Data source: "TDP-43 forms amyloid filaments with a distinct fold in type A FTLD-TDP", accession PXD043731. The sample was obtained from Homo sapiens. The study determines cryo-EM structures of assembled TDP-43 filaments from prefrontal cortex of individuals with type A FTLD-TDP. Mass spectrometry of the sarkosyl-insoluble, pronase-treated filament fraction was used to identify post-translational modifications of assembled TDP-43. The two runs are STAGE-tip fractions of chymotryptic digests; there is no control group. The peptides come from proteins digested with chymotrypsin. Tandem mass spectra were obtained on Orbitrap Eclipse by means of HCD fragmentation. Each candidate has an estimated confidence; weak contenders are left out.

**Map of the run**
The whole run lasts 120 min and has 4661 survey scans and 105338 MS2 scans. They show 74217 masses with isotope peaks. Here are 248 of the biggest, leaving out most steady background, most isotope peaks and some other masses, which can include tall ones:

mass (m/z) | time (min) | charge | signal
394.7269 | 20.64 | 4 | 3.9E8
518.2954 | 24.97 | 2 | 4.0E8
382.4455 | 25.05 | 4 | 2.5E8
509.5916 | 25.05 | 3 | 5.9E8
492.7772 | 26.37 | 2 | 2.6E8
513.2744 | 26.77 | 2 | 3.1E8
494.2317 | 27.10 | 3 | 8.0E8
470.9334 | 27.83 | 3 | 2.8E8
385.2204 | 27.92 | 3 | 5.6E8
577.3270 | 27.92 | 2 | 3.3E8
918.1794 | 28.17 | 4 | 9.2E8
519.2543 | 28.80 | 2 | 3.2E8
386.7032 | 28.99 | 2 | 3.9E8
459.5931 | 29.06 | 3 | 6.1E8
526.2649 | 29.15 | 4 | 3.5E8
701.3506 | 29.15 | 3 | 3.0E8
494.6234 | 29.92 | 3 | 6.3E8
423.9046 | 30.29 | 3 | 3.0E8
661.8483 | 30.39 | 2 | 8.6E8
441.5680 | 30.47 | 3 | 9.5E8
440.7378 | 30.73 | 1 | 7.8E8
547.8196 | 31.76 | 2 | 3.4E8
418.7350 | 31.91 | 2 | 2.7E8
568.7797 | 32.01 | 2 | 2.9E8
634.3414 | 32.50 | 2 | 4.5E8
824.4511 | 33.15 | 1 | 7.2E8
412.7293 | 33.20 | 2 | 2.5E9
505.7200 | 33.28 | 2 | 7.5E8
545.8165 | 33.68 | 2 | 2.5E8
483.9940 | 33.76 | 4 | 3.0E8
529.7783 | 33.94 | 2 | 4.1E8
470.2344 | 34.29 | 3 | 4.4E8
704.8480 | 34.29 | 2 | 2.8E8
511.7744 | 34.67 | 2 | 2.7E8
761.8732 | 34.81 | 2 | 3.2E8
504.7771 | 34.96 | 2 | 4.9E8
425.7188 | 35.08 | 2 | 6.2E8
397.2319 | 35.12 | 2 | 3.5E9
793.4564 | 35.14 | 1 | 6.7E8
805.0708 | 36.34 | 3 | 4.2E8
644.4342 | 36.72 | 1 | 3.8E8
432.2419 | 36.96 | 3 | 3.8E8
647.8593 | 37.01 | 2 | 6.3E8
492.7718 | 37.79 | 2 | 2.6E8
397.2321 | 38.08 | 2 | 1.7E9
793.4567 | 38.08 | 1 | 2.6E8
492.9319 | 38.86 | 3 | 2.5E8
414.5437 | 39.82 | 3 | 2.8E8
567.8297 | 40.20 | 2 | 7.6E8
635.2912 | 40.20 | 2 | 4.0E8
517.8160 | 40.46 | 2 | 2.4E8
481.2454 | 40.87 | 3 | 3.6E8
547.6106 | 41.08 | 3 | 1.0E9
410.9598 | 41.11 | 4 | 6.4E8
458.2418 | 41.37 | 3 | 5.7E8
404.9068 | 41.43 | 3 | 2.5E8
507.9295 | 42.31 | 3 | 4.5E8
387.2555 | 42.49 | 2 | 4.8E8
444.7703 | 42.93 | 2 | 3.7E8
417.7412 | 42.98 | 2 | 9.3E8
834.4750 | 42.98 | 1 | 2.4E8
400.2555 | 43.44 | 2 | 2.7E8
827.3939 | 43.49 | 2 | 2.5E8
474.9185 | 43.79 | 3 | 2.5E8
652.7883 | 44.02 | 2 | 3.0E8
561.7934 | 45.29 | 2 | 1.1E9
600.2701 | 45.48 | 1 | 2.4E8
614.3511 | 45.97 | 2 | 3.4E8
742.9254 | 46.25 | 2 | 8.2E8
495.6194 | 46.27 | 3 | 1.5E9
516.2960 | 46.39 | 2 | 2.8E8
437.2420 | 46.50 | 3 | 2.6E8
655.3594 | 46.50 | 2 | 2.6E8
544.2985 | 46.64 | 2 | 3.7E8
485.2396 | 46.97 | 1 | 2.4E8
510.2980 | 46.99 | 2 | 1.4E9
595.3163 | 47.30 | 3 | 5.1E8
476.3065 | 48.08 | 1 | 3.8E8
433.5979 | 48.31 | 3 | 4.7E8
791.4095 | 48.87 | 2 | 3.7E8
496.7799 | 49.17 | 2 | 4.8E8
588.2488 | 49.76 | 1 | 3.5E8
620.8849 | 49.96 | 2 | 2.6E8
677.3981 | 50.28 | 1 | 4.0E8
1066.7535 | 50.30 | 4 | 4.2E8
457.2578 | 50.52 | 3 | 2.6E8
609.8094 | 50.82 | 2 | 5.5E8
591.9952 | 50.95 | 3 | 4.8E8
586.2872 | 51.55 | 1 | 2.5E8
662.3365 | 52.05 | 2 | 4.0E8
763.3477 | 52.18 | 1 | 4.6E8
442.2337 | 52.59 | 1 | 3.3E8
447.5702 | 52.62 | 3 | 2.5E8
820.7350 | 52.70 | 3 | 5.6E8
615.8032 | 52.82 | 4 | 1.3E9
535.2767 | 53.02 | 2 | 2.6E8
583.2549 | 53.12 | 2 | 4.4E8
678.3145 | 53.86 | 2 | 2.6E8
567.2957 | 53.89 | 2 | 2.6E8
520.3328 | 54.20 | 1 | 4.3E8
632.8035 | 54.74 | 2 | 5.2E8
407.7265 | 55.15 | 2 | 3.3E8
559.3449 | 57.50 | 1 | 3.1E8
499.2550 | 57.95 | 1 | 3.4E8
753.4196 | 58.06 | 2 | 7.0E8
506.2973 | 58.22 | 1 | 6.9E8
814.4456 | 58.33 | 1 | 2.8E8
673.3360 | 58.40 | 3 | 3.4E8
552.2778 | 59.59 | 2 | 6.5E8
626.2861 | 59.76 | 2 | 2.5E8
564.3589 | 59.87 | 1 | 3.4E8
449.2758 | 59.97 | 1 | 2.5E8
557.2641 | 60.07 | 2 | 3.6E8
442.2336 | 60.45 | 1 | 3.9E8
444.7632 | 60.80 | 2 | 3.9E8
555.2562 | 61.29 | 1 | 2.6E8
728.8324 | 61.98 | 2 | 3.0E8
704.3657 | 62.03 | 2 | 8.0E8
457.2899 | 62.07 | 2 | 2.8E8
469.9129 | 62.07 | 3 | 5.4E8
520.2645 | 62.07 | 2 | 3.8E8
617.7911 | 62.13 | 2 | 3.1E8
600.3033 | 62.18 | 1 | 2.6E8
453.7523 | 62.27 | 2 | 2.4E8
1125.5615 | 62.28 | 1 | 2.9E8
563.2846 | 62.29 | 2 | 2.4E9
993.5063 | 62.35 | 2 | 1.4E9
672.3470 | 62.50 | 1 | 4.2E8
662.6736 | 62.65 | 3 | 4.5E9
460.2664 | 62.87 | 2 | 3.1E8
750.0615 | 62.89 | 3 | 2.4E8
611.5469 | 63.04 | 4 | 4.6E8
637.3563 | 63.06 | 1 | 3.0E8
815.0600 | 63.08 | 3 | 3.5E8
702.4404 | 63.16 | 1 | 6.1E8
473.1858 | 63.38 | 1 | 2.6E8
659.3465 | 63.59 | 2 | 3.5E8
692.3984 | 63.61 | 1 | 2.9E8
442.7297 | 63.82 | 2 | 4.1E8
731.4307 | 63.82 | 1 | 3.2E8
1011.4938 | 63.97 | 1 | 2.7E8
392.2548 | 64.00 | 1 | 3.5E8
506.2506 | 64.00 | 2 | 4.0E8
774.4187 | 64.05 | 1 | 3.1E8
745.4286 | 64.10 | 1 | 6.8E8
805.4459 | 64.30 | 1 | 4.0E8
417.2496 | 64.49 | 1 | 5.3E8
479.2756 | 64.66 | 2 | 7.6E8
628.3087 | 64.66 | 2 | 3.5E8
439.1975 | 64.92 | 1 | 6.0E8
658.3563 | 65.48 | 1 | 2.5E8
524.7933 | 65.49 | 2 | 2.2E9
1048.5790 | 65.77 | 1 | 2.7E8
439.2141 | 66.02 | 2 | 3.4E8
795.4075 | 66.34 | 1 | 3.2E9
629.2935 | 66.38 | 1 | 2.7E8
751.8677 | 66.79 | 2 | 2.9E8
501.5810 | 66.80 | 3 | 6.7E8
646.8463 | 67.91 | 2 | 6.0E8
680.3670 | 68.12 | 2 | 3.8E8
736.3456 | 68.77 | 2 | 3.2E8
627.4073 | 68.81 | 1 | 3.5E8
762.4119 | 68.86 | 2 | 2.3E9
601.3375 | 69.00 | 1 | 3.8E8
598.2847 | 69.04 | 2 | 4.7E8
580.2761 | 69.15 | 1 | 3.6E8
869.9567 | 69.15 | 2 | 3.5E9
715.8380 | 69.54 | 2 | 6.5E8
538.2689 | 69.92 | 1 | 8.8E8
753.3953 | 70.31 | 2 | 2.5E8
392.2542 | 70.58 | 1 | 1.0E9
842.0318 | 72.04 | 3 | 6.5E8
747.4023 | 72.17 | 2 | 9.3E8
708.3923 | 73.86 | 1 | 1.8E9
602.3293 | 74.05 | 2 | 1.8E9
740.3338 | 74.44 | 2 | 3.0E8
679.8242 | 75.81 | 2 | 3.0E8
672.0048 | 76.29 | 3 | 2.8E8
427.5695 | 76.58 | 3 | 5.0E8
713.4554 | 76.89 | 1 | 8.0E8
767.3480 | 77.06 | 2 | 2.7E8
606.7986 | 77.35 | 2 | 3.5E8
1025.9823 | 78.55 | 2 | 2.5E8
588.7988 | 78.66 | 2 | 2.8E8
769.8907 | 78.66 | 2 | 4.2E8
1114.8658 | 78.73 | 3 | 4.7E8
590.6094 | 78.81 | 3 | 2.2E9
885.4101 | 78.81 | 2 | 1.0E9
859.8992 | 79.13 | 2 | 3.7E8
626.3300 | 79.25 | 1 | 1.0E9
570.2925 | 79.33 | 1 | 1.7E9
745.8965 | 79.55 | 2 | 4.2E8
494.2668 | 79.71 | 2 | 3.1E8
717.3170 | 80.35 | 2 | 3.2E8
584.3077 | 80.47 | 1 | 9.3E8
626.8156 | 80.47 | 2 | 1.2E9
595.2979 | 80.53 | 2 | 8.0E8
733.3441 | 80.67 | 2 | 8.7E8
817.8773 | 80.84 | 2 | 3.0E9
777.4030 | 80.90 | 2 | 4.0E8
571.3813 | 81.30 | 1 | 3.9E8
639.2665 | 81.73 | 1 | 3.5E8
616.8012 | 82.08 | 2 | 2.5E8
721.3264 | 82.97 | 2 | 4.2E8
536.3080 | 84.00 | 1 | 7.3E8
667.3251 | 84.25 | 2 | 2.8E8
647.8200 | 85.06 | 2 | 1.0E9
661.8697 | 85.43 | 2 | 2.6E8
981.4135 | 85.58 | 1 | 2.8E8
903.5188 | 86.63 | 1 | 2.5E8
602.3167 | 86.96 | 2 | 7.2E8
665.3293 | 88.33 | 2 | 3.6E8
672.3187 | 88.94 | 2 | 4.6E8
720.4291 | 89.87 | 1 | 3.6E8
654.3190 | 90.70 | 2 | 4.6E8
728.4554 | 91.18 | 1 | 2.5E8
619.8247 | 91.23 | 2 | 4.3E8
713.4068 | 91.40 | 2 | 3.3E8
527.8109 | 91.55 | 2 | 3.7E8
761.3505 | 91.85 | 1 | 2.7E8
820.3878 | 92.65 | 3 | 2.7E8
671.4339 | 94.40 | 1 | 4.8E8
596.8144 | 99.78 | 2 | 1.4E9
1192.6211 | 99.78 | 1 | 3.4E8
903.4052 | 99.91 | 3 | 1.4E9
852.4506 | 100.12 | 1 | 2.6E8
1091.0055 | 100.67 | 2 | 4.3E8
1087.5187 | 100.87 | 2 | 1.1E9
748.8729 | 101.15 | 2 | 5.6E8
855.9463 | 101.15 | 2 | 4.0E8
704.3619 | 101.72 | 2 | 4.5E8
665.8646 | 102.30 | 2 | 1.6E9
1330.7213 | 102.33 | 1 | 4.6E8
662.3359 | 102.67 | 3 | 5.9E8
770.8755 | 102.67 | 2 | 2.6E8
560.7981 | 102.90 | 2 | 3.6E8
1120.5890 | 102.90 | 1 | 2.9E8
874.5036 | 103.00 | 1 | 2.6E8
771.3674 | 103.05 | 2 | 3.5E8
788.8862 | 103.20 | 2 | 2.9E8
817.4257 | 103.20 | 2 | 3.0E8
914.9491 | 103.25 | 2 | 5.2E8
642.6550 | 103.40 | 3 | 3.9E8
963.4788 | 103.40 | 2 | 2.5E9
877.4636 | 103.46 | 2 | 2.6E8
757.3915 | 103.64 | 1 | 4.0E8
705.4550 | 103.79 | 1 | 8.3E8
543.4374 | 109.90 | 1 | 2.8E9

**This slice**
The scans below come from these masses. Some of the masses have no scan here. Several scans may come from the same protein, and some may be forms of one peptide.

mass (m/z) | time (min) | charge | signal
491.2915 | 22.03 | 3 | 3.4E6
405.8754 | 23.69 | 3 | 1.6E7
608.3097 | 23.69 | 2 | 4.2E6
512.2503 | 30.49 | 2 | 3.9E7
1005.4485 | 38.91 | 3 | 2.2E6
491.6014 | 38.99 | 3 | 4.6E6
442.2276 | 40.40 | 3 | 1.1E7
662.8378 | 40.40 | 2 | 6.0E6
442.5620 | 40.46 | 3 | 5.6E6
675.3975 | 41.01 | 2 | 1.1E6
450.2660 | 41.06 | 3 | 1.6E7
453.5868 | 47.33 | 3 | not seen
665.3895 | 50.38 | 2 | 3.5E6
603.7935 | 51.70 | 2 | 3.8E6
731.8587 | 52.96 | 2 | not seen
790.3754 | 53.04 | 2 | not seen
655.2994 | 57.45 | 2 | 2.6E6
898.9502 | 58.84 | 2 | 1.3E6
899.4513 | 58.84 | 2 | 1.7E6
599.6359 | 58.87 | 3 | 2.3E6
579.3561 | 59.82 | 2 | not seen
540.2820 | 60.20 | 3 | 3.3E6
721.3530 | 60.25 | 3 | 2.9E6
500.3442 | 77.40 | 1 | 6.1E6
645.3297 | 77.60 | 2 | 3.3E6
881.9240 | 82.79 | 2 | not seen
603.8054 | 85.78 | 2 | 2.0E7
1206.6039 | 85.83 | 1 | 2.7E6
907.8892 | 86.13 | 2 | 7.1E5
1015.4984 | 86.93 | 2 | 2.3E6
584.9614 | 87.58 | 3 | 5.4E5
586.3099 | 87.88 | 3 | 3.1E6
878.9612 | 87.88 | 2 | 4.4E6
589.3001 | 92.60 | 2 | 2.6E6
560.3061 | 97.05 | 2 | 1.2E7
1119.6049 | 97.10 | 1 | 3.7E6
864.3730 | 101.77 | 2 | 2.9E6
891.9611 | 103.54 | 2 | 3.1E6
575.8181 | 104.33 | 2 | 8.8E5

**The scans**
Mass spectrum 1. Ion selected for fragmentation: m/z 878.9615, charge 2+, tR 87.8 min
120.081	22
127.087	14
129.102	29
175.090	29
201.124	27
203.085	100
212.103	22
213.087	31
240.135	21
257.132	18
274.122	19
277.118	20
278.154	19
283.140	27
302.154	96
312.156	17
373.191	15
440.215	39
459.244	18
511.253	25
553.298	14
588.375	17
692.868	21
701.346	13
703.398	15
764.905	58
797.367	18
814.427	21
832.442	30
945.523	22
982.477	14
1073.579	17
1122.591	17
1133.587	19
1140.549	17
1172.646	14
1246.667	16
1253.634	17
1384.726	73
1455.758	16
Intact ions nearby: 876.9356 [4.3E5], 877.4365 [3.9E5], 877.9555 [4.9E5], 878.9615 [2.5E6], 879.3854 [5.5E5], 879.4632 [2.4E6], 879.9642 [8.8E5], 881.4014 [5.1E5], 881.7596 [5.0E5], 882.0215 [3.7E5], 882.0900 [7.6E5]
Interpretation: AMVAPDVQIEDGKGTIL, 0.99
Assignments:
175.090 → a2
203.085 → b2
213.087 → internal-PD
302.154 → b3
312.156 → internal-PDV
373.191 → b4
440.215 → internal-PDVQ
553.298 → internal-PDVQI
588.375 → y6
692.868 → y13²⁺
703.398 → y7
814.427 → y8-H2O
832.442 → y8
945.523 → y9
1073.579 → y10
1172.646 → y11
1384.726 → y13
1455.758 → y14

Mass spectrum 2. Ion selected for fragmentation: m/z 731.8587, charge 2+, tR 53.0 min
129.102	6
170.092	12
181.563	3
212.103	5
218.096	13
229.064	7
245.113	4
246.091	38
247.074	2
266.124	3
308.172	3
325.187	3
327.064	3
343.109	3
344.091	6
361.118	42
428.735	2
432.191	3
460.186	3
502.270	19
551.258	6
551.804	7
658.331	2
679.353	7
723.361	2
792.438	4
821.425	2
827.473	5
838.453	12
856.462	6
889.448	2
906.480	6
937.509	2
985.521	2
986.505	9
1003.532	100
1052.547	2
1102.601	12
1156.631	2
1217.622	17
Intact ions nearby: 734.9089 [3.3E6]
Interpretation: NMDVPNIKRNDF, 0.99
Assignments:
212.103 → internal-PN
218.096 → a2
229.064 → b2-NH3
246.091 → b2
247.074 → internal-MD
325.187 → internal-PNI
343.109 → b3-H2O
344.091 → b3-NH3
361.118 → b3
432.191 → a4
460.186 → b4
502.270 → y8²⁺
551.258 → y4
551.804 → y9²⁺
679.353 → y5
792.438 → y6
889.448 → y7-NH3
906.480 → y7
985.521 → y8-H2O
986.505 → y8-NH3
1003.532 → y8
1102.601 → y9
1217.622 → y10

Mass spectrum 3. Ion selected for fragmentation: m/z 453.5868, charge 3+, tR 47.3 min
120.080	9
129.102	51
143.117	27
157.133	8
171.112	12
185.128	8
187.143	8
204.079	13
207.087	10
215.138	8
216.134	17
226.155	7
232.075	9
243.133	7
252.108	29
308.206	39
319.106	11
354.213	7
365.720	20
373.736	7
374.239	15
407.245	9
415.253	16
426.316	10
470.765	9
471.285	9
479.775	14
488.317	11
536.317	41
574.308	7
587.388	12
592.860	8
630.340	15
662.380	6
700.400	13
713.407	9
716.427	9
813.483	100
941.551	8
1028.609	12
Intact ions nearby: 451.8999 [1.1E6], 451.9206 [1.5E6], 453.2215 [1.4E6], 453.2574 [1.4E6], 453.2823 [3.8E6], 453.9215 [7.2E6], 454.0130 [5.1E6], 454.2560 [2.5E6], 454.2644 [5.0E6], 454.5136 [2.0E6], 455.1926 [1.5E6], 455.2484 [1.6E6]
Interpretation: VC[+57.0215]ASKPEVTVRL, 0.98
Assignments:
319.106 → internal-C[+57.0215]AS
407.245 → y7²⁺
471.285 → y8²⁺
488.317 → y4
587.388 → y5
630.340 → y11²⁺
716.427 → y6
813.483 → y7
1028.609 → y9

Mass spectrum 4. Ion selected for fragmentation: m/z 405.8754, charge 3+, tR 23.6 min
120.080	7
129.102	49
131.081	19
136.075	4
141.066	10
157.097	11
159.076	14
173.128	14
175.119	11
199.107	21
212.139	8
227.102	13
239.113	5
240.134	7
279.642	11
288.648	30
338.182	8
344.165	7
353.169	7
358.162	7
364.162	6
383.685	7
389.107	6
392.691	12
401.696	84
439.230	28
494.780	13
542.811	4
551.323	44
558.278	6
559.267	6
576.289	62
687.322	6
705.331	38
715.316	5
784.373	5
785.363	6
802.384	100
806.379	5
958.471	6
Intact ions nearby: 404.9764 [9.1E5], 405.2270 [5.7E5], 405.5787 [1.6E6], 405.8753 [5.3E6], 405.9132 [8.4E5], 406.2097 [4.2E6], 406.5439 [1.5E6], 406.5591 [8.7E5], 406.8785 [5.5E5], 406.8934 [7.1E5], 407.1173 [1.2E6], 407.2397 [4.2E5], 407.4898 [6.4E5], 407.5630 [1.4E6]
Interpretation: GTVGVPEHTYR, 0.99
Assignments:
129.102 → internal-VG-CO
131.081 → a2
136.075 → Imm-Y
141.066 → b2-H2O
157.097 → internal-VG
159.076 → b2
175.119 → y1
199.107 → internal-PE-CO
227.102 → internal-PE
239.113 → internal-HT
240.134 → b3-H2O
279.642 → y4-H2O²⁺
288.648 → y4²⁺
338.182 → y2
344.165 → y5-H2O²⁺
353.169 → y5²⁺
364.162 → internal-PEH
392.691 → y6-H2O²⁺
401.696 → y6²⁺
439.230 → y3
558.278 → y4-H2O
559.267 → y4-NH3
576.289 → y4
687.322 → y5-H2O
705.331 → y5
784.373 → y6-H2O
785.363 → y6-NH3
802.384 → y6
958.471 → y8

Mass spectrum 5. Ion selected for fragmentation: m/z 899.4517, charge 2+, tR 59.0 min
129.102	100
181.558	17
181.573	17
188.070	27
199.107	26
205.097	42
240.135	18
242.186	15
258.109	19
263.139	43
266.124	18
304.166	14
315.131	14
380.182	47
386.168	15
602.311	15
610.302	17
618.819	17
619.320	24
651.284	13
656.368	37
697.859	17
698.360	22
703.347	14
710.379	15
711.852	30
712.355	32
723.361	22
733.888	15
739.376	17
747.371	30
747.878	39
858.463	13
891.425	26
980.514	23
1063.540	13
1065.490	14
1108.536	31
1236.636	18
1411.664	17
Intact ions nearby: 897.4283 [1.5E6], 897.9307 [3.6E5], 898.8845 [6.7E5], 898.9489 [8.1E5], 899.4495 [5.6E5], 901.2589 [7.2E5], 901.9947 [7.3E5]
Interpretation: GSLKDTIQHQQGEAVW at M+1, 0.90
Assignments:
205.097 → y1
240.135 → b3-H2O
258.109 → internal-GEA
304.166 → y2
315.131 → internal-QGE
386.168 → internal-QGEA
602.311 → b6
610.302 → b11-NH3²⁺
618.819 → b11²⁺
619.320 → b11²⁺+i
711.852 → b13²⁺
712.355 → b13²⁺+i
747.371 → b14²⁺
747.878 → b14²⁺+i
980.514 → b9
1236.636 → b11
1411.664 → y12

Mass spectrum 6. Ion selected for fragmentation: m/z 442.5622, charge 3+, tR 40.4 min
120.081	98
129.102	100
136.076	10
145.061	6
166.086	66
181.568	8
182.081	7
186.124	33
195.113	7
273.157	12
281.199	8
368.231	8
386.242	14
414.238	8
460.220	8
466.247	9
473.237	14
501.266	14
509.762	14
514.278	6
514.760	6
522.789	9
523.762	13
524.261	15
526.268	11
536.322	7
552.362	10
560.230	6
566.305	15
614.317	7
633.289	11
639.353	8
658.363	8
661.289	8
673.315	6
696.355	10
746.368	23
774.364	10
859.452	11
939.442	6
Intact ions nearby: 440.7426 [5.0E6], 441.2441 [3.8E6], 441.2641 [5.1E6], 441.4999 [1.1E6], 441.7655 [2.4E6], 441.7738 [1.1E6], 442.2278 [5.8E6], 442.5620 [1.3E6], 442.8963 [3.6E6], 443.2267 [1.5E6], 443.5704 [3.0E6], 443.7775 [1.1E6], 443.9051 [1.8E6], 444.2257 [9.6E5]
Interpretation: SGKIDQC[+57.0215]RTIF at M+1, 0.99
Assignments:
120.081 → Imm-F
145.061 → b2
166.086 → y1
186.124 → internal-GK
273.157 → b3
368.231 → b4-H2O
386.242 → b4
414.238 → internal-GKID
473.237 → b8²⁺
501.266 → b5
514.760 → b9-H2O²⁺
523.762 → b9²⁺
524.261 → b9²⁺+i
536.322 → y4
560.230 → internal-DQC[+57.0215]R
696.355 → y5
939.442 → y7

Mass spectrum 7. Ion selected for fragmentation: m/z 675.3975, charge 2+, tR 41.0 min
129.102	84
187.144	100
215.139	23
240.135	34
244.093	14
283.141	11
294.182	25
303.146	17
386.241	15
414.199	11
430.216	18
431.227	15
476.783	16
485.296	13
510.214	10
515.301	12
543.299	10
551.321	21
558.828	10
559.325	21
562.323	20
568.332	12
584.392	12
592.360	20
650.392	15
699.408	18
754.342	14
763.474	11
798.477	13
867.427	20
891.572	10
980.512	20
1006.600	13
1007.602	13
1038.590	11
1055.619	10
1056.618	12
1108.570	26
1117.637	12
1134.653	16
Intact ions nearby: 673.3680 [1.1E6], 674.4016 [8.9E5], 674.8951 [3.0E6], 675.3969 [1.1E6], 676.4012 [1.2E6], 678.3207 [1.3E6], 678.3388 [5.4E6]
Interpretation: TLQDKIVKEKF at M+1, 0.99
Assignments:
187.144 → a2
215.139 → b2
244.093 → internal-QD
294.182 → y2
386.241 → internal-KEK
551.321 → y4
558.828 → y9-H2O²⁺
559.325 → y9-NH3²⁺
592.360 → b10²⁺
650.392 → y5
699.408 → b6
763.474 → y6
798.477 → b7
891.572 → y7
1006.600 → y8
1007.602 → y8+i
1038.590 → b9-NH3
1055.619 → b9
1056.618 → b9+i
1117.637 → y9-NH3
1134.653 → y9

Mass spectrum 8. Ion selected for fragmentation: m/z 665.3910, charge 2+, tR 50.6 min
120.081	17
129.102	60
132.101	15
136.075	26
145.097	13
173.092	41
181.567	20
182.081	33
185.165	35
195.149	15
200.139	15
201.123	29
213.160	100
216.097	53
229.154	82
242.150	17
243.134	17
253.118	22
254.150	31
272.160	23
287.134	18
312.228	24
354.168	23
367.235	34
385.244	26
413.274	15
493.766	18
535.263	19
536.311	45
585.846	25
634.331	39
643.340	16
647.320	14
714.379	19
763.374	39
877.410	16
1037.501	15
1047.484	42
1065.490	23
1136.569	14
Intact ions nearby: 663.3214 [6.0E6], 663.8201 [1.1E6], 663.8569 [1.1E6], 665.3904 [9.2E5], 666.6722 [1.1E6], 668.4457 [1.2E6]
Interpretation: SQAKDLAKGSIVL, 0.90
Assignments:
132.101 → y1
213.160 → y2-H2O
216.097 → b2
287.134 → b3
413.274 → y4-H2O
493.766 → b10²⁺
643.340 → b6
714.379 → b7

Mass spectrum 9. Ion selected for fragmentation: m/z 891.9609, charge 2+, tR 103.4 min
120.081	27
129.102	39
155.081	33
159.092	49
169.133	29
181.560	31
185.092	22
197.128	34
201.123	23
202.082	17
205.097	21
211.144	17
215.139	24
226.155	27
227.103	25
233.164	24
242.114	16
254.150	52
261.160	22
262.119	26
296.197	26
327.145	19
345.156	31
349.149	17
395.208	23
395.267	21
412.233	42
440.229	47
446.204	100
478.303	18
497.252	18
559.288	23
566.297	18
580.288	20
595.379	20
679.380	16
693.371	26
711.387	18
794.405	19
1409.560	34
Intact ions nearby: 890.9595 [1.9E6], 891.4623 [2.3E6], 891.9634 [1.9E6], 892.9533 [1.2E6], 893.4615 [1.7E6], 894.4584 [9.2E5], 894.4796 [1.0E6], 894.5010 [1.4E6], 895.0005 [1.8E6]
Interpretation: SHIDLIDLDTIDVSNL, 0.60
Assignments:
566.297 → b5
679.380 → b6
794.405 → b7

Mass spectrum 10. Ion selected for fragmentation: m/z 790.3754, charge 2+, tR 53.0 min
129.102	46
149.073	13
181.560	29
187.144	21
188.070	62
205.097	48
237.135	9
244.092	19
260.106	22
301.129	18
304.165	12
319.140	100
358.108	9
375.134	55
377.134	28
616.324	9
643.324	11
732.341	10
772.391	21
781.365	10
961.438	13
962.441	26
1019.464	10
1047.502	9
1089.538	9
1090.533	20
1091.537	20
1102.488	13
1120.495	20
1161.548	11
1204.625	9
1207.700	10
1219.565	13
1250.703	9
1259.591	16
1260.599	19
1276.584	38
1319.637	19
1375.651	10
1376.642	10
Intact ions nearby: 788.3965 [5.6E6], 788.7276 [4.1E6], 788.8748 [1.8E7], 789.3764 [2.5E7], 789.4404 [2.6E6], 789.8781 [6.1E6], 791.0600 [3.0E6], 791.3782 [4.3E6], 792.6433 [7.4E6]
Interpretation: KTSPTQESC[+57.0215]TVGVW, 0.90
Assignments:
205.097 → y1
304.165 → y2
772.391 → b7
781.365 → parent-H2O²⁺
1102.488 → b10-H2O
1120.495 → b10
1219.565 → b11
1276.584 → b12
1375.651 → b13

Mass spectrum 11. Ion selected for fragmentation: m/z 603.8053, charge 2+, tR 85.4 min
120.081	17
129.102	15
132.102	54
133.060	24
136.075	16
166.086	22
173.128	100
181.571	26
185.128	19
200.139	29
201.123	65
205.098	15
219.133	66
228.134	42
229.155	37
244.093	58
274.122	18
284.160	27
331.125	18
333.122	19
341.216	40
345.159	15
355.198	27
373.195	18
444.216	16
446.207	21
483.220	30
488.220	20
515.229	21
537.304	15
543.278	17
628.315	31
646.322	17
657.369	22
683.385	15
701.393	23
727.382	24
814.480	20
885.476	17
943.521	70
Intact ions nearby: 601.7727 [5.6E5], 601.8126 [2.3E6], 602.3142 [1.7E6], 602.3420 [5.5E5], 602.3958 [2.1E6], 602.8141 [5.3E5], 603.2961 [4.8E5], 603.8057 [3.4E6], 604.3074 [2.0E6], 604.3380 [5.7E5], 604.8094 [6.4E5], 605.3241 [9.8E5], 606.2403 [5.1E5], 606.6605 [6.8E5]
Interpretation: SLTAC[+57.0215]LVDQSL, 0.90
Assignments:
132.102 → y1
173.128 → a2
201.123 → b2
219.133 → y2
284.160 → b3-H2O
331.125 → internal-DQS
333.122 → internal-TAC[+57.0215]
345.159 → internal-AC[+57.0215]L
355.198 → b4-H2O
444.216 → y4-H2O
446.207 → internal-LTAC[+57.0215]
488.220 → internal-C[+57.0215]LVD
515.229 → b5-H2O
543.278 → y5-H2O
628.315 → b6-H2O
646.322 → b6
727.382 → b7-H2O

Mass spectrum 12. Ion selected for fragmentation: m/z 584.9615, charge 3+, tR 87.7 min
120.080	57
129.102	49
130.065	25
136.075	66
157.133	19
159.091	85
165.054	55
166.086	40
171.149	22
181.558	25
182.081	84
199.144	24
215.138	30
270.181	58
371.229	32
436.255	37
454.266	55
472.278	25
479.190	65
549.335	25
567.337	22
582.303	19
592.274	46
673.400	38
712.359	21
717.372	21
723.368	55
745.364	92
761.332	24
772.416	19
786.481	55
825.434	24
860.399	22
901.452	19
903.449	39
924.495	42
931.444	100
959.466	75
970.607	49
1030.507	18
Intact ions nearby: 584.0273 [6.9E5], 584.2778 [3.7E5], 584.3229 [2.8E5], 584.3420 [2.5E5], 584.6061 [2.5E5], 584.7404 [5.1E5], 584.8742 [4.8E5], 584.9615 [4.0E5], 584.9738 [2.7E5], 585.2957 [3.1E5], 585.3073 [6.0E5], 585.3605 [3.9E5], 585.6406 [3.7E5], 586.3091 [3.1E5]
Interpretation: DAARPAYWVPDHEIL, 0.90
Assignments:
136.075 → Imm-Y
159.091 → Imm-W
479.190 → internal-PDHE
582.303 → b6
592.274 → internal-PDHEI
717.372 → a7
723.368 → y6
745.364 → b7
903.449 → a8
931.444 → b8
1030.507 → b9

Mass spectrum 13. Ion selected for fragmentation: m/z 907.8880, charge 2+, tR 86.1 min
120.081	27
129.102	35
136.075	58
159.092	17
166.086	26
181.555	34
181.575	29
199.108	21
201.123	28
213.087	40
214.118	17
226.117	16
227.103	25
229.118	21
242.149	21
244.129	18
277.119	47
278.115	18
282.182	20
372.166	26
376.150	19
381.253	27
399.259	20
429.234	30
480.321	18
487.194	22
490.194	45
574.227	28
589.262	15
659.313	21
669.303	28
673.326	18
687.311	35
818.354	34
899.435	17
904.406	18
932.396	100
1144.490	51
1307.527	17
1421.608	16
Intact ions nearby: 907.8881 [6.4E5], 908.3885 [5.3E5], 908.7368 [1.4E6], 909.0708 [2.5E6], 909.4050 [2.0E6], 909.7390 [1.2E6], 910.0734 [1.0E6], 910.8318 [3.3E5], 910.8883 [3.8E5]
Interpretation: AYHDSIMNPDYNVEF, 0.99
Assignments:
120.081 → Imm-F
136.075 → Imm-Y
166.086 → y1
201.123 → internal-SI
213.087 → internal-PD
214.118 → internal-NV
229.118 → internal-VE
277.119 → y2-H2O
278.115 → internal-YN
372.166 → b3
376.150 → internal-PDY
487.194 → b4
490.194 → internal-NPDY
574.227 → b5
589.262 → internal-PDYNV
659.313 → a6
669.303 → b6-H2O
687.311 → b6
818.354 → b7
932.396 → b8
1144.490 → b10
1307.527 → b11

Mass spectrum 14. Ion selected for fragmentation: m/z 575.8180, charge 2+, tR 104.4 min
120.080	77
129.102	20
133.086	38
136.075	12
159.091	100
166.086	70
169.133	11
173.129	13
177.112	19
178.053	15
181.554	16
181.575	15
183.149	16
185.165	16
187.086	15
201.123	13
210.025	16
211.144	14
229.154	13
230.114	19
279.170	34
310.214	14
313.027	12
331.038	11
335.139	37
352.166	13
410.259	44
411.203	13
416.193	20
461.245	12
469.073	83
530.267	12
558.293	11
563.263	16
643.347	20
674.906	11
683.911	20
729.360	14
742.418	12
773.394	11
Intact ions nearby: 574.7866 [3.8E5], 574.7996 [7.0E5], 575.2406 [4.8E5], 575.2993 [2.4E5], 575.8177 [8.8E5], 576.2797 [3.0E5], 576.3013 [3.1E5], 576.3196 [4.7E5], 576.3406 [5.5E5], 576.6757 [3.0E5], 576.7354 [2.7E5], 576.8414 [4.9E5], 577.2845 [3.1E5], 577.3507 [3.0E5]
Interpretation: TQWFPIVIF, 0.99
Assignments:
120.080 → Imm-F
159.091 → Imm-W
166.086 → y1
230.114 → b2
279.170 → y2
310.214 → internal-PIV
416.193 → b3
563.263 → b4
773.394 → b6

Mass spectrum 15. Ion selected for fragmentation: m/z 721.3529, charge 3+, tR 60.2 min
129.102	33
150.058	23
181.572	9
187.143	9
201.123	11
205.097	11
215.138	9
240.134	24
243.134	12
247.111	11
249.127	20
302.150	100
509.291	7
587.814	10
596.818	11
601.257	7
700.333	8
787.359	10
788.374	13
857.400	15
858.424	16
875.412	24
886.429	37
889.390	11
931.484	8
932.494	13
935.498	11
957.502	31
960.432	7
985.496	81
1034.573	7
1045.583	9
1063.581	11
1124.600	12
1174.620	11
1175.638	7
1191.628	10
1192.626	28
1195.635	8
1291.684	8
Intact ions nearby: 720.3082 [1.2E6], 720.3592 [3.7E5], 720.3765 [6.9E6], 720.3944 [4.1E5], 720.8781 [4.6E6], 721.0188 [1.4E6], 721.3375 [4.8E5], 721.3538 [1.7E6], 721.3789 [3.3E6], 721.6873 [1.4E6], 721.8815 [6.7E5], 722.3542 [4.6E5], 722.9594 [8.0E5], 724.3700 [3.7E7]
Interpretation: ERGEEVSVVPKTSASTDSPW at M+1, 0.90
Assignments:
205.097 → y1
302.150 → y2
596.818 → b11-H2O²⁺
601.257 → b5
700.333 → b6
787.359 → b7
886.429 → b8
957.502 → a9
985.496 → b9
1192.626 → b11-H2O

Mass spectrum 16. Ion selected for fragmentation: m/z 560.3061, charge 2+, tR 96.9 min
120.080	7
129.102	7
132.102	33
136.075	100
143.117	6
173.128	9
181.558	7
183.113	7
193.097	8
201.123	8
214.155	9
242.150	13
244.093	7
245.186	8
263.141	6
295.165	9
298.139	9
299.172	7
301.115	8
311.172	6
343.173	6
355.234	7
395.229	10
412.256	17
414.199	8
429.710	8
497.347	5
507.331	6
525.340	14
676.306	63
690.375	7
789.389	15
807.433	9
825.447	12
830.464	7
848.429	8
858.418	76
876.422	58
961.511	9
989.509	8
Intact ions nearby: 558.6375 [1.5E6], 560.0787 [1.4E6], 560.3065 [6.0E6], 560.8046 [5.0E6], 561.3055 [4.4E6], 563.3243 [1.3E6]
Interpretation: QLIGIQDGYL, 0.99
Assignments:
132.102 → y1
136.075 → Imm-Y
214.155 → a2
242.150 → b2
295.165 → y2
299.172 → internal-GIQ
301.115 → internal-QDG
355.234 → b3
395.229 → b4-NH3
412.256 → b4
414.199 → internal-GIQD
497.347 → a5
507.331 → b5-H2O
525.340 → b5
807.433 → b8-H2O
825.447 → b8

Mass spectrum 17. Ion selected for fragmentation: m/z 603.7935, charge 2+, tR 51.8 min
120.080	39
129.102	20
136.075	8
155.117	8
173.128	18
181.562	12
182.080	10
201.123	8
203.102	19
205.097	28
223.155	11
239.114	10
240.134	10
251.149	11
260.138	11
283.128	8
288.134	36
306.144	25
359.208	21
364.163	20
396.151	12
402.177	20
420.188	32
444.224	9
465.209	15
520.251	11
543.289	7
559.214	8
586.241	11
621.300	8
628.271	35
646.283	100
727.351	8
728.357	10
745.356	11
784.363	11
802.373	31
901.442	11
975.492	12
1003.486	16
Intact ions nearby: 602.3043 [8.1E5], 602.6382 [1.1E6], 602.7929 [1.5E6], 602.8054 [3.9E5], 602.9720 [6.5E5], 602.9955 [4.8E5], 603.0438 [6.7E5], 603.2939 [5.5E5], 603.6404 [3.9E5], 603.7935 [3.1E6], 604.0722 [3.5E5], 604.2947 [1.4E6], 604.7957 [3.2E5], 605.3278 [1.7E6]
Interpretation: FGTVGVPEHTY, 0.99
Assignments:
120.080 → Imm-F
136.075 → Imm-Y
173.128 → internal-TV-CO
182.080 → y1
201.123 → internal-TV
205.097 → b2
239.114 → internal-HT
283.128 → y2
288.134 → b3-H2O
306.144 → b3
364.163 → internal-PEH
402.177 → y3-H2O
420.188 → y3
444.224 → b5-H2O
465.209 → internal-PEHT
543.289 → b6-H2O
628.271 → y5-H2O
646.283 → y5
745.356 → y6
784.363 → y7-H2O
802.373 → y7
901.442 → y8

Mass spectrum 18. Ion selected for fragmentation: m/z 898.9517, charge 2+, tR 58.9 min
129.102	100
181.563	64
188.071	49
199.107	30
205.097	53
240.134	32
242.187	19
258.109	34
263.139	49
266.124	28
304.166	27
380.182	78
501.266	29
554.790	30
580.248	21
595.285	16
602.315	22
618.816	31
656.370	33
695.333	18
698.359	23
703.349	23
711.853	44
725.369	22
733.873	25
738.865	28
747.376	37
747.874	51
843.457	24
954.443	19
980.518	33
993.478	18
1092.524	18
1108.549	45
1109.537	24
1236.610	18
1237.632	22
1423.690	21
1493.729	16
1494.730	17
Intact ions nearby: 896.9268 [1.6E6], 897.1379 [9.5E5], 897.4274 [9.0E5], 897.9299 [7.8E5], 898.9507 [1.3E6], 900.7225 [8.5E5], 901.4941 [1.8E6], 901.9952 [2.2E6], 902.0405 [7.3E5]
Interpretation: GSLKDTIQHQQGEAVW, 0.99
Assignments:
205.097 → y1
240.134 → b3-H2O
258.109 → internal-GEA
304.166 → y2
501.266 → b5
554.790 → b10²⁺
602.315 → b6
618.816 → b11²⁺
711.853 → b13²⁺
738.865 → b14-NH3²⁺
747.376 → b14²⁺
747.874 → b14²⁺+i
843.457 → b8
954.443 → y8
980.518 → b9
1493.729 → b14
1494.730 → b14+i

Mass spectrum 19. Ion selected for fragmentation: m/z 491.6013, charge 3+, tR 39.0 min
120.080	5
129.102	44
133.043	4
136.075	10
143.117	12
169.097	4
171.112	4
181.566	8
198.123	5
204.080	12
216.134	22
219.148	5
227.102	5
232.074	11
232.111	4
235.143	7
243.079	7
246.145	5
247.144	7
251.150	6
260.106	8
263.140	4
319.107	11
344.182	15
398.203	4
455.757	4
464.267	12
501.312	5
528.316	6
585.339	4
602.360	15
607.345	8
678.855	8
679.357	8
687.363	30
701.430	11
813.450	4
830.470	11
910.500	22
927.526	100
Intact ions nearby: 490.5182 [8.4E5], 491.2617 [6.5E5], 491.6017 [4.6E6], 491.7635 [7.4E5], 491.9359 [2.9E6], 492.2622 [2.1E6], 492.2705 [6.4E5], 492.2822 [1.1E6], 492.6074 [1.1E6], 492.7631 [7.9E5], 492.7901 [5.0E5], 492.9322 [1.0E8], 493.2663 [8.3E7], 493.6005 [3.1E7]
Compared with scan 3, this peptide measures about 114.04 Da heavier. Shifted by that mass, divided by the ion's charge: that scan's y4 to 602.360 (y5 here), y5 to 701.430 (y6 here), y6 to 830.470 (y7 here), y7 to 927.526 (y8 here), y7²⁺ to 464.267 (y8²⁺ here).
Interpretation: VC[+57.0215]ASKPEVTVRLN, 0.99
Assignments:
133.043 → Imm-C(cam)
198.123 → internal-SK-H2O
204.080 → internal-C[+57.0215]A-CO
216.134 → internal-SK
227.102 → internal-PE
232.074 → internal-C[+57.0215]A
232.111 → a2
246.145 → y2
260.106 → b2
319.107 → internal-C[+57.0215]AS
455.757 → y8-NH3²⁺
464.267 → y8²⁺
501.312 → y4
528.316 → y9²⁺
585.339 → y5-NH3
602.360 → y5
607.345 → y11²⁺
678.855 → y12-NH3²⁺
679.357 → y12-NH3²⁺+i
687.363 → y12²⁺
701.430 → y6
813.450 → y7-NH3
830.470 → y7
910.500 → y8-NH3
927.526 → y8

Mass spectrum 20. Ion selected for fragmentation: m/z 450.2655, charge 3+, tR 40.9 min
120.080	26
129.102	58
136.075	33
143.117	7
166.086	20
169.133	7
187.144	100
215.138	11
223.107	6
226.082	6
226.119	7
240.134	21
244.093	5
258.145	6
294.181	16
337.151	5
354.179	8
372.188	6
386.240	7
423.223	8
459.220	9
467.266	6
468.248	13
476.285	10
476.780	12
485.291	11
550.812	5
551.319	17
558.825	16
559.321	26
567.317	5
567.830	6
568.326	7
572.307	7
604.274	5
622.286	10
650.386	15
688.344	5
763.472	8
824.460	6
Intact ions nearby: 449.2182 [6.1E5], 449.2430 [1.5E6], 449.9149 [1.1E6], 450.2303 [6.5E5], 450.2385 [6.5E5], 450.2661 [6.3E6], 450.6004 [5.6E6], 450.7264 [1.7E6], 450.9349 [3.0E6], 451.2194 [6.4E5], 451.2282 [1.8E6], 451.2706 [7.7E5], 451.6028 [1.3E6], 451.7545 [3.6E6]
Interpretation: TLQDKIVKEKF, 0.99
Assignments:
120.080 → Imm-F
166.086 → y1
187.144 → a2
215.138 → b2
240.134 → internal-KE-H2O
244.093 → internal-QD
258.145 → internal-KE
294.181 → y2
372.188 → internal-QDK
386.240 → internal-KEK
423.223 → y3
551.319 → y4
558.825 → y9-H2O²⁺
559.321 → y9-NH3²⁺
567.830 → y9²⁺
568.326 → y9²⁺+i
650.386 → y5
763.472 → y6

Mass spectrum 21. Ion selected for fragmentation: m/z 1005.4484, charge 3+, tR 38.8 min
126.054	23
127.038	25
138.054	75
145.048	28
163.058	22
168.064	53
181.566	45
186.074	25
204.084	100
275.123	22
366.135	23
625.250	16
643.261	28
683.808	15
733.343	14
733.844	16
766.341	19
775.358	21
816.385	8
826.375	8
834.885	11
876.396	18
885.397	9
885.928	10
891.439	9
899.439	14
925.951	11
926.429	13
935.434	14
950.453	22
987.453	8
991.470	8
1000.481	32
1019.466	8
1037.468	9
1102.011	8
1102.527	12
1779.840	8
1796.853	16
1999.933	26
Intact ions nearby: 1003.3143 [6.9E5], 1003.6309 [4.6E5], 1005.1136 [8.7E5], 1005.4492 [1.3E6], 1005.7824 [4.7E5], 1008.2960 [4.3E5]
Interpretation: unknown

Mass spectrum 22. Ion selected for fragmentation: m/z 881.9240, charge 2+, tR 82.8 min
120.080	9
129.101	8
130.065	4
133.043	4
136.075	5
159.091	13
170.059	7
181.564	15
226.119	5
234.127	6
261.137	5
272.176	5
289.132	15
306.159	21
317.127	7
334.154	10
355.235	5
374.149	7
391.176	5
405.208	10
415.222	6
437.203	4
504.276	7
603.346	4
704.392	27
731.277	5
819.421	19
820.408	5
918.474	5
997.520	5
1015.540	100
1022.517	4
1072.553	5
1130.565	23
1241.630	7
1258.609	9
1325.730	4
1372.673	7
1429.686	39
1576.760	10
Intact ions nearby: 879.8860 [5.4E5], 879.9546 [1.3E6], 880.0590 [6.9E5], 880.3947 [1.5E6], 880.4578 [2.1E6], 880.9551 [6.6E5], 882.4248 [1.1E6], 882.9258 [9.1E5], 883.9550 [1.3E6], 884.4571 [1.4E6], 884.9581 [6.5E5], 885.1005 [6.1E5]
Interpretation: WFGNQDPVDTVVRTE, 0.99
Assignments:
120.080 → Imm-F
159.091 → Imm-W
306.159 → a2
334.154 → b2
391.176 → b3
405.208 → y3
504.276 → y4
603.346 → y5
704.392 → y6
731.277 → b6-NH3
819.421 → y7
997.520 → y9-H2O
1015.540 → y9
1130.565 → y10
1372.673 → y12
1429.686 → y13
1576.760 → y14

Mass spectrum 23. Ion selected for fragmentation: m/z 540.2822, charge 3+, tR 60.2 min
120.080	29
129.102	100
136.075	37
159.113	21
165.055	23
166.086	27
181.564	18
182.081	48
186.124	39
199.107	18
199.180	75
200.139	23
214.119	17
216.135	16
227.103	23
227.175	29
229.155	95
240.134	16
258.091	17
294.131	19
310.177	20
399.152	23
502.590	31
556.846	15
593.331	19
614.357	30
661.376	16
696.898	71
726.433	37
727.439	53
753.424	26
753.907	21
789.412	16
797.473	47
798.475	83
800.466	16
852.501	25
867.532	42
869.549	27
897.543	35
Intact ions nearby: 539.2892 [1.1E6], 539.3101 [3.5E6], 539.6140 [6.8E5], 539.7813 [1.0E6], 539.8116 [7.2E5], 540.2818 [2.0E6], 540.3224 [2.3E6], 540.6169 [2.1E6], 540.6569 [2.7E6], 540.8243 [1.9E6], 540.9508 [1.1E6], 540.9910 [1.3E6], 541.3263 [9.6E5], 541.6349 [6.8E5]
Interpretation: LPEGDLGKEIEQKY, 0.45
Assignments:
136.075 → Imm-Y
182.081 → y1
310.177 → y2
502.590 → y13³⁺

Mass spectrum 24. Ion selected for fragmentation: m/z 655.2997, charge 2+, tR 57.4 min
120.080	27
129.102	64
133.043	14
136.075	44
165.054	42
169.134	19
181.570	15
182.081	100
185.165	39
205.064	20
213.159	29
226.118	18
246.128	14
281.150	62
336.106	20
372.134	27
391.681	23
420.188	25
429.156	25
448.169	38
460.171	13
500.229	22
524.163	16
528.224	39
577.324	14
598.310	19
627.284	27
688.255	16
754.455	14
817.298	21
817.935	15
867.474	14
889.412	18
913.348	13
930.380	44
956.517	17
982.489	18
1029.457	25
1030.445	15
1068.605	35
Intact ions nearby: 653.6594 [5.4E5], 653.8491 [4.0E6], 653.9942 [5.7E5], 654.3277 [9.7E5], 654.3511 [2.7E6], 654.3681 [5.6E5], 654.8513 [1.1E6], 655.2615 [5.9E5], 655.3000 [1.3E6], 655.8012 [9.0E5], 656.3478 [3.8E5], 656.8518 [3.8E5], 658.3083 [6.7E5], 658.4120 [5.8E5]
Interpretation: VIEC[+57.0215]PNC[+57.0215]GVVY, 0.90
Assignments:
133.043 → Imm-C(cam)
136.075 → Imm-Y
182.081 → y1
185.165 → a2
213.159 → b2
281.150 → y2
372.134 → internal-C[+57.0215]PN
429.156 → internal-PNC[+57.0215]G
528.224 → internal-PNC[+57.0215]GV
913.348 → b8-NH3
930.380 → b8
1029.457 → b9

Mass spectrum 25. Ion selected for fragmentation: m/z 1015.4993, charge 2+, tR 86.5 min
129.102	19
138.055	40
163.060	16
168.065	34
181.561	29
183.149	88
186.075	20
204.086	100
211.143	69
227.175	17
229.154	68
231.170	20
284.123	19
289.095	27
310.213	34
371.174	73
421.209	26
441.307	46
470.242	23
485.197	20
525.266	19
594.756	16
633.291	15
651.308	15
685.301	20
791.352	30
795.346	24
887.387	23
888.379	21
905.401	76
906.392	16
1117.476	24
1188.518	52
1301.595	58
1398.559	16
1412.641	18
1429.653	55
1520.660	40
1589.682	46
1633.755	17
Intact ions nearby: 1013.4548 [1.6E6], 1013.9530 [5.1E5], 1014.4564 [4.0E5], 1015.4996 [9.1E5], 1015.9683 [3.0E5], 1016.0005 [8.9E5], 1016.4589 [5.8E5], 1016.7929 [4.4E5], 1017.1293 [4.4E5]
Interpretation: KYEPDSANPDALQC[+57.0215]PIVL, 0.99
Assignments:
183.149 → internal-PI-CO
211.143 → internal-PI
231.170 → y2
284.123 → internal-PDA
289.095 → internal-QC[+57.0215]
310.213 → internal-PIV
371.174 → internal-C[+57.0215]PI
421.209 → b3
441.307 → y4
470.242 → internal-C[+57.0215]PIV
485.197 → internal-PDSAN
525.266 → internal-PDALQ
594.756 → b11²⁺
633.291 → b5
651.308 → b12²⁺
791.352 → b7
795.346 → b14²⁺
887.387 → b8-H2O
888.379 → b8-NH3
905.401 → b8
1117.476 → b10
1188.518 → b11
1301.595 → b12
1412.641 → b13-NH3
1429.653 → b13
1589.682 → b14

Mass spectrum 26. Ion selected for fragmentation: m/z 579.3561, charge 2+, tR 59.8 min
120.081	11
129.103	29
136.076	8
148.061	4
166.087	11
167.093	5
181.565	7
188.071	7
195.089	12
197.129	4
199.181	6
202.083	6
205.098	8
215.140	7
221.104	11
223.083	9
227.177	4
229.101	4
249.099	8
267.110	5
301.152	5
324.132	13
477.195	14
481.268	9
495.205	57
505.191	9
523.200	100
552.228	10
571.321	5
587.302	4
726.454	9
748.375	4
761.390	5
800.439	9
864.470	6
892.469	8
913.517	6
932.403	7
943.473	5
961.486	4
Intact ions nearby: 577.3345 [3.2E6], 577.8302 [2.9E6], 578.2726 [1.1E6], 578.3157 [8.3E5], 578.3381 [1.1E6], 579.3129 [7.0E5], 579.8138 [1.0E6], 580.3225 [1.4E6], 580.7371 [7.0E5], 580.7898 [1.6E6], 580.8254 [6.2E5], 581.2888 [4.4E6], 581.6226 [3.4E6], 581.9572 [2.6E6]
Interpretation: KVINTGIKVW, 0.60
Assignments:
205.098 → y1
726.454 → b7
800.439 → y7-NH3
913.517 → y8-NH3

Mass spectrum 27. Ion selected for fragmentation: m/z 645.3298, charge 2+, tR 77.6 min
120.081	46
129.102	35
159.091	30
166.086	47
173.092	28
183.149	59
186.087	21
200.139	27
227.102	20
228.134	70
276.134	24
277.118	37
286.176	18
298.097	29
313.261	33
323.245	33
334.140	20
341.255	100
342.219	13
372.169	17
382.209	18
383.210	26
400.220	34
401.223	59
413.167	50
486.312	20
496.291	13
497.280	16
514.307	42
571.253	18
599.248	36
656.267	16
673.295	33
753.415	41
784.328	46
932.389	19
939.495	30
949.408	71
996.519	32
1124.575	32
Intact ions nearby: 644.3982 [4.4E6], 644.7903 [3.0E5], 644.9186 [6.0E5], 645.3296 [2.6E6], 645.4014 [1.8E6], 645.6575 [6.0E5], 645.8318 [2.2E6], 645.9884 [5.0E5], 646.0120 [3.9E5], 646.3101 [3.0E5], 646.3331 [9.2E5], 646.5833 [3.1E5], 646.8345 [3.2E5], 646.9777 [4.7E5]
Interpretation: KIVPEGEWGQF, 0.99
Assignments:
120.081 → Imm-F
159.091 → Imm-W
166.086 → y1
186.087 → internal-GQ
227.102 → internal-PE
276.134 → y2-H2O
277.118 → y2-NH3
313.261 → a3
323.245 → b3-H2O
334.140 → y3-NH3
341.255 → b3
372.169 → internal-WGQ
413.167 → internal-PEGE
599.248 → internal-PEGEW
656.267 → internal-PEGEWG
753.415 → b7
932.389 → y8-NH3
939.495 → b8
949.408 → y8
996.519 → b9
1124.575 → b10

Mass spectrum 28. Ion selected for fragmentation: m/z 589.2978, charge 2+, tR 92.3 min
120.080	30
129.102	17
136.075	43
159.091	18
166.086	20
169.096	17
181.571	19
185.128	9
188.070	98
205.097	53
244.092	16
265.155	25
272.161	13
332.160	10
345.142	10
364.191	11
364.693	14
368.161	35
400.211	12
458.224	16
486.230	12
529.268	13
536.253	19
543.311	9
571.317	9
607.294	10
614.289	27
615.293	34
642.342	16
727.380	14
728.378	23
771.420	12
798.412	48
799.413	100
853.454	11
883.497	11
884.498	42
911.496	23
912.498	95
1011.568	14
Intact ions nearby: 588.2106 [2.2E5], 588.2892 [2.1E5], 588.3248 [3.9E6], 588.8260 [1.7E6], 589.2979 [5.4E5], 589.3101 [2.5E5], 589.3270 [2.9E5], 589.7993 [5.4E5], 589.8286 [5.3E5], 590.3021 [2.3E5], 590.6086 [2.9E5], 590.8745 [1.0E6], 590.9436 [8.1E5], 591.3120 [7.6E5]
Interpretation: LTDQIAPAYW, 0.99
Assignments:
136.075 → Imm-Y
159.091 → Imm-W
205.097 → y1
332.160 → internal-PAY
345.142 → internal-TDQ
368.161 → y2
458.224 → b4
536.253 → y4
543.311 → a5
571.317 → b5
607.294 → y5
642.342 → b6

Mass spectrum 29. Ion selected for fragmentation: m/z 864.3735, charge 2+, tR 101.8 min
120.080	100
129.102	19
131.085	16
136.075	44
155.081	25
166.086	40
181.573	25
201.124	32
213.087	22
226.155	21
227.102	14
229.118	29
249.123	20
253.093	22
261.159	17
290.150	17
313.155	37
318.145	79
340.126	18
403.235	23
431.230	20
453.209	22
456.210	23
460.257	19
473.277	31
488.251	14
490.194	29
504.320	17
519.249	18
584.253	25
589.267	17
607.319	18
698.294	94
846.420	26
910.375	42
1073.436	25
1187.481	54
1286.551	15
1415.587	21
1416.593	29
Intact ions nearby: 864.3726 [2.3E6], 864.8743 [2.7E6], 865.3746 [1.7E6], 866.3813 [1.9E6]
Interpretation: HDSIMNPDYNVEFF, 0.99
Assignments:
120.080 → Imm-F
136.075 → Imm-Y
166.086 → y1
201.124 → internal-SI
213.087 → internal-PD
229.118 → internal-VE
253.093 → b2
313.155 → y2
340.126 → b3
453.209 → b4
490.194 → internal-NPDY
584.253 → b5
589.267 → internal-PDYNV
698.294 → b6
910.375 → b8
1073.436 → b9
1187.481 → b10
1286.551 → b11
1415.587 → b12
1416.593 → b12+i

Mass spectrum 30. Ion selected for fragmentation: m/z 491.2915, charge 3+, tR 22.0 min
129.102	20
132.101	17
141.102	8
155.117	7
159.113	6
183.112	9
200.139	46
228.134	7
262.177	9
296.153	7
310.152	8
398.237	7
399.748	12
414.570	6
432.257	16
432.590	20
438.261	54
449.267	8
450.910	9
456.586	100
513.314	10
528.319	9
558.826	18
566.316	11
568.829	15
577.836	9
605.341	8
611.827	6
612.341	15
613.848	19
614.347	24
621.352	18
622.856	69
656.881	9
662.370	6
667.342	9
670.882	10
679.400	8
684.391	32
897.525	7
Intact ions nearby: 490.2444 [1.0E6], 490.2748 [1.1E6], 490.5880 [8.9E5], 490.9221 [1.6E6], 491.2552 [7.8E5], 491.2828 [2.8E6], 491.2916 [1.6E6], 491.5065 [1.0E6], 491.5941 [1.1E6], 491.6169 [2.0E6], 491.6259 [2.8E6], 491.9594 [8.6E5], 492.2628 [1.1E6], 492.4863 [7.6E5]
Interpretation: VGRSKAQVAKESVL, 0.90
Assignments:
129.102 → a2
132.101 → y1
449.267 → b9²⁺
513.314 → b10²⁺
528.319 → b5
568.829 → b11-H2O²⁺
577.836 → b11²⁺
612.341 → b12-H2O²⁺
621.352 → b12²⁺
662.370 → b13-NH3²⁺
670.882 → b13²⁺
897.525 → b9

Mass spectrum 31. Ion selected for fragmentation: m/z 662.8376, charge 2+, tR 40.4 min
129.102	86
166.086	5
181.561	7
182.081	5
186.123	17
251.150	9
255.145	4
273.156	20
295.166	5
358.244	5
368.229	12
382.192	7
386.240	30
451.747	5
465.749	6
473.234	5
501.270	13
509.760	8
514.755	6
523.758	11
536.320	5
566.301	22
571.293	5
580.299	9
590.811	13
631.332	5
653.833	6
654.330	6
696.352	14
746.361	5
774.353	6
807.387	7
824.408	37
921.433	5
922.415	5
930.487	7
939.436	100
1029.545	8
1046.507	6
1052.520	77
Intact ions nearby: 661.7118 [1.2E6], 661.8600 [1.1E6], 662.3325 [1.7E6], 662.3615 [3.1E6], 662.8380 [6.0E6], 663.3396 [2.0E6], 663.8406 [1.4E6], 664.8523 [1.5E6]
Interpretation: SGKIDQC[+57.0215]RTIF, 0.99
Assignments:
166.086 → y1
186.123 → internal-GK
255.145 → b3-H2O
273.156 → b3
358.244 → a4
368.229 → b4-H2O
386.240 → b4
473.234 → b8²⁺
501.270 → b5
514.755 → b9-H2O²⁺
523.758 → b9²⁺
536.320 → y4
571.293 → b10-H2O²⁺
580.299 → b10²⁺
590.811 → y9²⁺
653.833 → parent-H2O²⁺
654.330 → parent-NH3²⁺
696.352 → y5
807.387 → y6-NH3
824.408 → y6
921.433 → y7-H2O
922.415 → y7-NH3
939.436 → y7
1046.507 → b9
1052.520 → y8

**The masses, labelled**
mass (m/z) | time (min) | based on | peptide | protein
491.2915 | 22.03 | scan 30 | VGRSKAQVAKESVL | UBA2
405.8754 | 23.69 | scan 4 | GTVGVPEHTYR | THY1
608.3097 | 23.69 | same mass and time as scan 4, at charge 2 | GTVGVPEHTYR | THY1
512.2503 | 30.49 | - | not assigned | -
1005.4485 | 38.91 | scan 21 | not assigned | -
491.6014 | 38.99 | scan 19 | VC[+57.0215]ASKPEVTVRLN | UBA2
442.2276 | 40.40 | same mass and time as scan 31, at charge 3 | SGKIDQC[+57.0215]RTIF | UBA2
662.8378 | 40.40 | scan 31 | SGKIDQC[+57.0215]RTIF | UBA2
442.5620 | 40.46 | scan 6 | SGKIDQC[+57.0215]RTIF at M+1 | UBA2
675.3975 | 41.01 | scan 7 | TLQDKIVKEKF at M+1 | UBA2
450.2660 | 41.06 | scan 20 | TLQDKIVKEKF | UBA2
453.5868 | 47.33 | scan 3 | VC[+57.0215]ASKPEVTVRL | UBA2
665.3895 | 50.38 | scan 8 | SQAKDLAKGSIVL | NSUN2
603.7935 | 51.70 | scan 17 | FGTVGVPEHTY | THY1
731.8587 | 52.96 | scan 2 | NMDVPNIKRNDF | EIF5A (or a close relative)
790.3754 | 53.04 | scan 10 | KTSPTQESC[+57.0215]TVGVW | ZFYVE1
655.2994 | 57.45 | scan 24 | VIEC[+57.0215]PNC[+57.0215]GVVY | ZFYVE1
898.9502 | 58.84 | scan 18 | GSLKDTIQHQQGEAVW | TJP2
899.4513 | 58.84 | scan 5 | GSLKDTIQHQQGEAVW at M+1 | TJP2
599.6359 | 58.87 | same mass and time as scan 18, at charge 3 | GSLKDTIQHQQGEAVW | TJP2
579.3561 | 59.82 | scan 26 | KVINTGIKVW (uncertain) | NSUN2, if the peptide is right
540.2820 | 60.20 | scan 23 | LPEGDLGKEIEQKY (only a guess) | EIF5A (or a close relative), if the peptide is right
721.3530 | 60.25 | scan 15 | ERGEEVSVVPKTSASTDSPW at M+1 | ZFYVE1
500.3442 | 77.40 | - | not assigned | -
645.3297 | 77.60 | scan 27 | KIVPEGEWGQF | NSUN2
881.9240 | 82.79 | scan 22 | WFGNQDPVDTVVRTE | ZFYVE1
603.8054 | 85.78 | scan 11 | SLTAC[+57.0215]LVDQSL | THY1
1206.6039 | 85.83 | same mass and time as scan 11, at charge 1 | SLTAC[+57.0215]LVDQSL | THY1
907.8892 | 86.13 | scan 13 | AYHDSIMNPDYNVEF | UBA2
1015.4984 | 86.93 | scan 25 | KYEPDSANPDALQC[+57.0215]PIVL | NSUN2
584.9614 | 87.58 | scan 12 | DAARPAYWVPDHEIL | ZFYVE1
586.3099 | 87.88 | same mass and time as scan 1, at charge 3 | AMVAPDVQIEDGKGTIL | UBA2
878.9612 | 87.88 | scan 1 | AMVAPDVQIEDGKGTIL | UBA2
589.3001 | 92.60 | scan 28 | LTDQIAPAYW | ZFYVE1
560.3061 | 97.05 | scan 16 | QLIGIQDGYL | EIF5A (or a close relative)
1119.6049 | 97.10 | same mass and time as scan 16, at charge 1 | QLIGIQDGYL | EIF5A (or a close relative)
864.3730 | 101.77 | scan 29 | HDSIMNPDYNVEFF | UBA2
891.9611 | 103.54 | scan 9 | SHIDLIDLDTIDVSNL (uncertain) | UBA2, if the peptide is right
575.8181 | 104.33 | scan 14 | TQWFPIVIF | TJP2

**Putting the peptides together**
- Scans 1, 3, 6, 7, 13, 19, 20, 29, 30 and 31: 8 peptides of SUMO-activating enzyme subunit 2 (UBA2, Q9UBT2). These scans cover residues 68-81, 91-106, 407-417, 443-455 and 463-490 of its 640 residues. Scan 9 may belong here too.
- Scans 2 and 16: 2 peptides of Eukaryotic translation initiation factor 5A-1 (EIF5A, P63241). These scans cover residues 78-99 of its 154 residues. Each could also come from a close relative. Scan 23 may belong here too.
- Scans 4, 11 and 17: 3 peptides of Thy-1 membrane glycoprotein (THY1, P04216). These scans cover residues 24-34 and 64-75 of its 161 residues.
- Scans 5, 14 and 18: 2 peptides of Tight junction protein 2 (TJP2, Q9UDY2). These scans cover residues 804-812 and 869-884 of its 1190 residues.
- Scans 8, 25 and 27: 3 peptides of RNA cytosine C(5)-methyltransferase NSUN2 (NSUN2, Q08J23). These scans cover residues 56-66 and 647-677 of its 767 residues. Scan 26 may belong here too.
- Scans 10, 12, 15, 22, 24 and 28: 6 peptides of Zinc finger FYVE domain-containing protein 1 (ZFYVE1, Q9HBF4). These scans cover residues 209-222, 477-496, 508-518, 524-538, 586-595 and 705-719 of its 777 residues.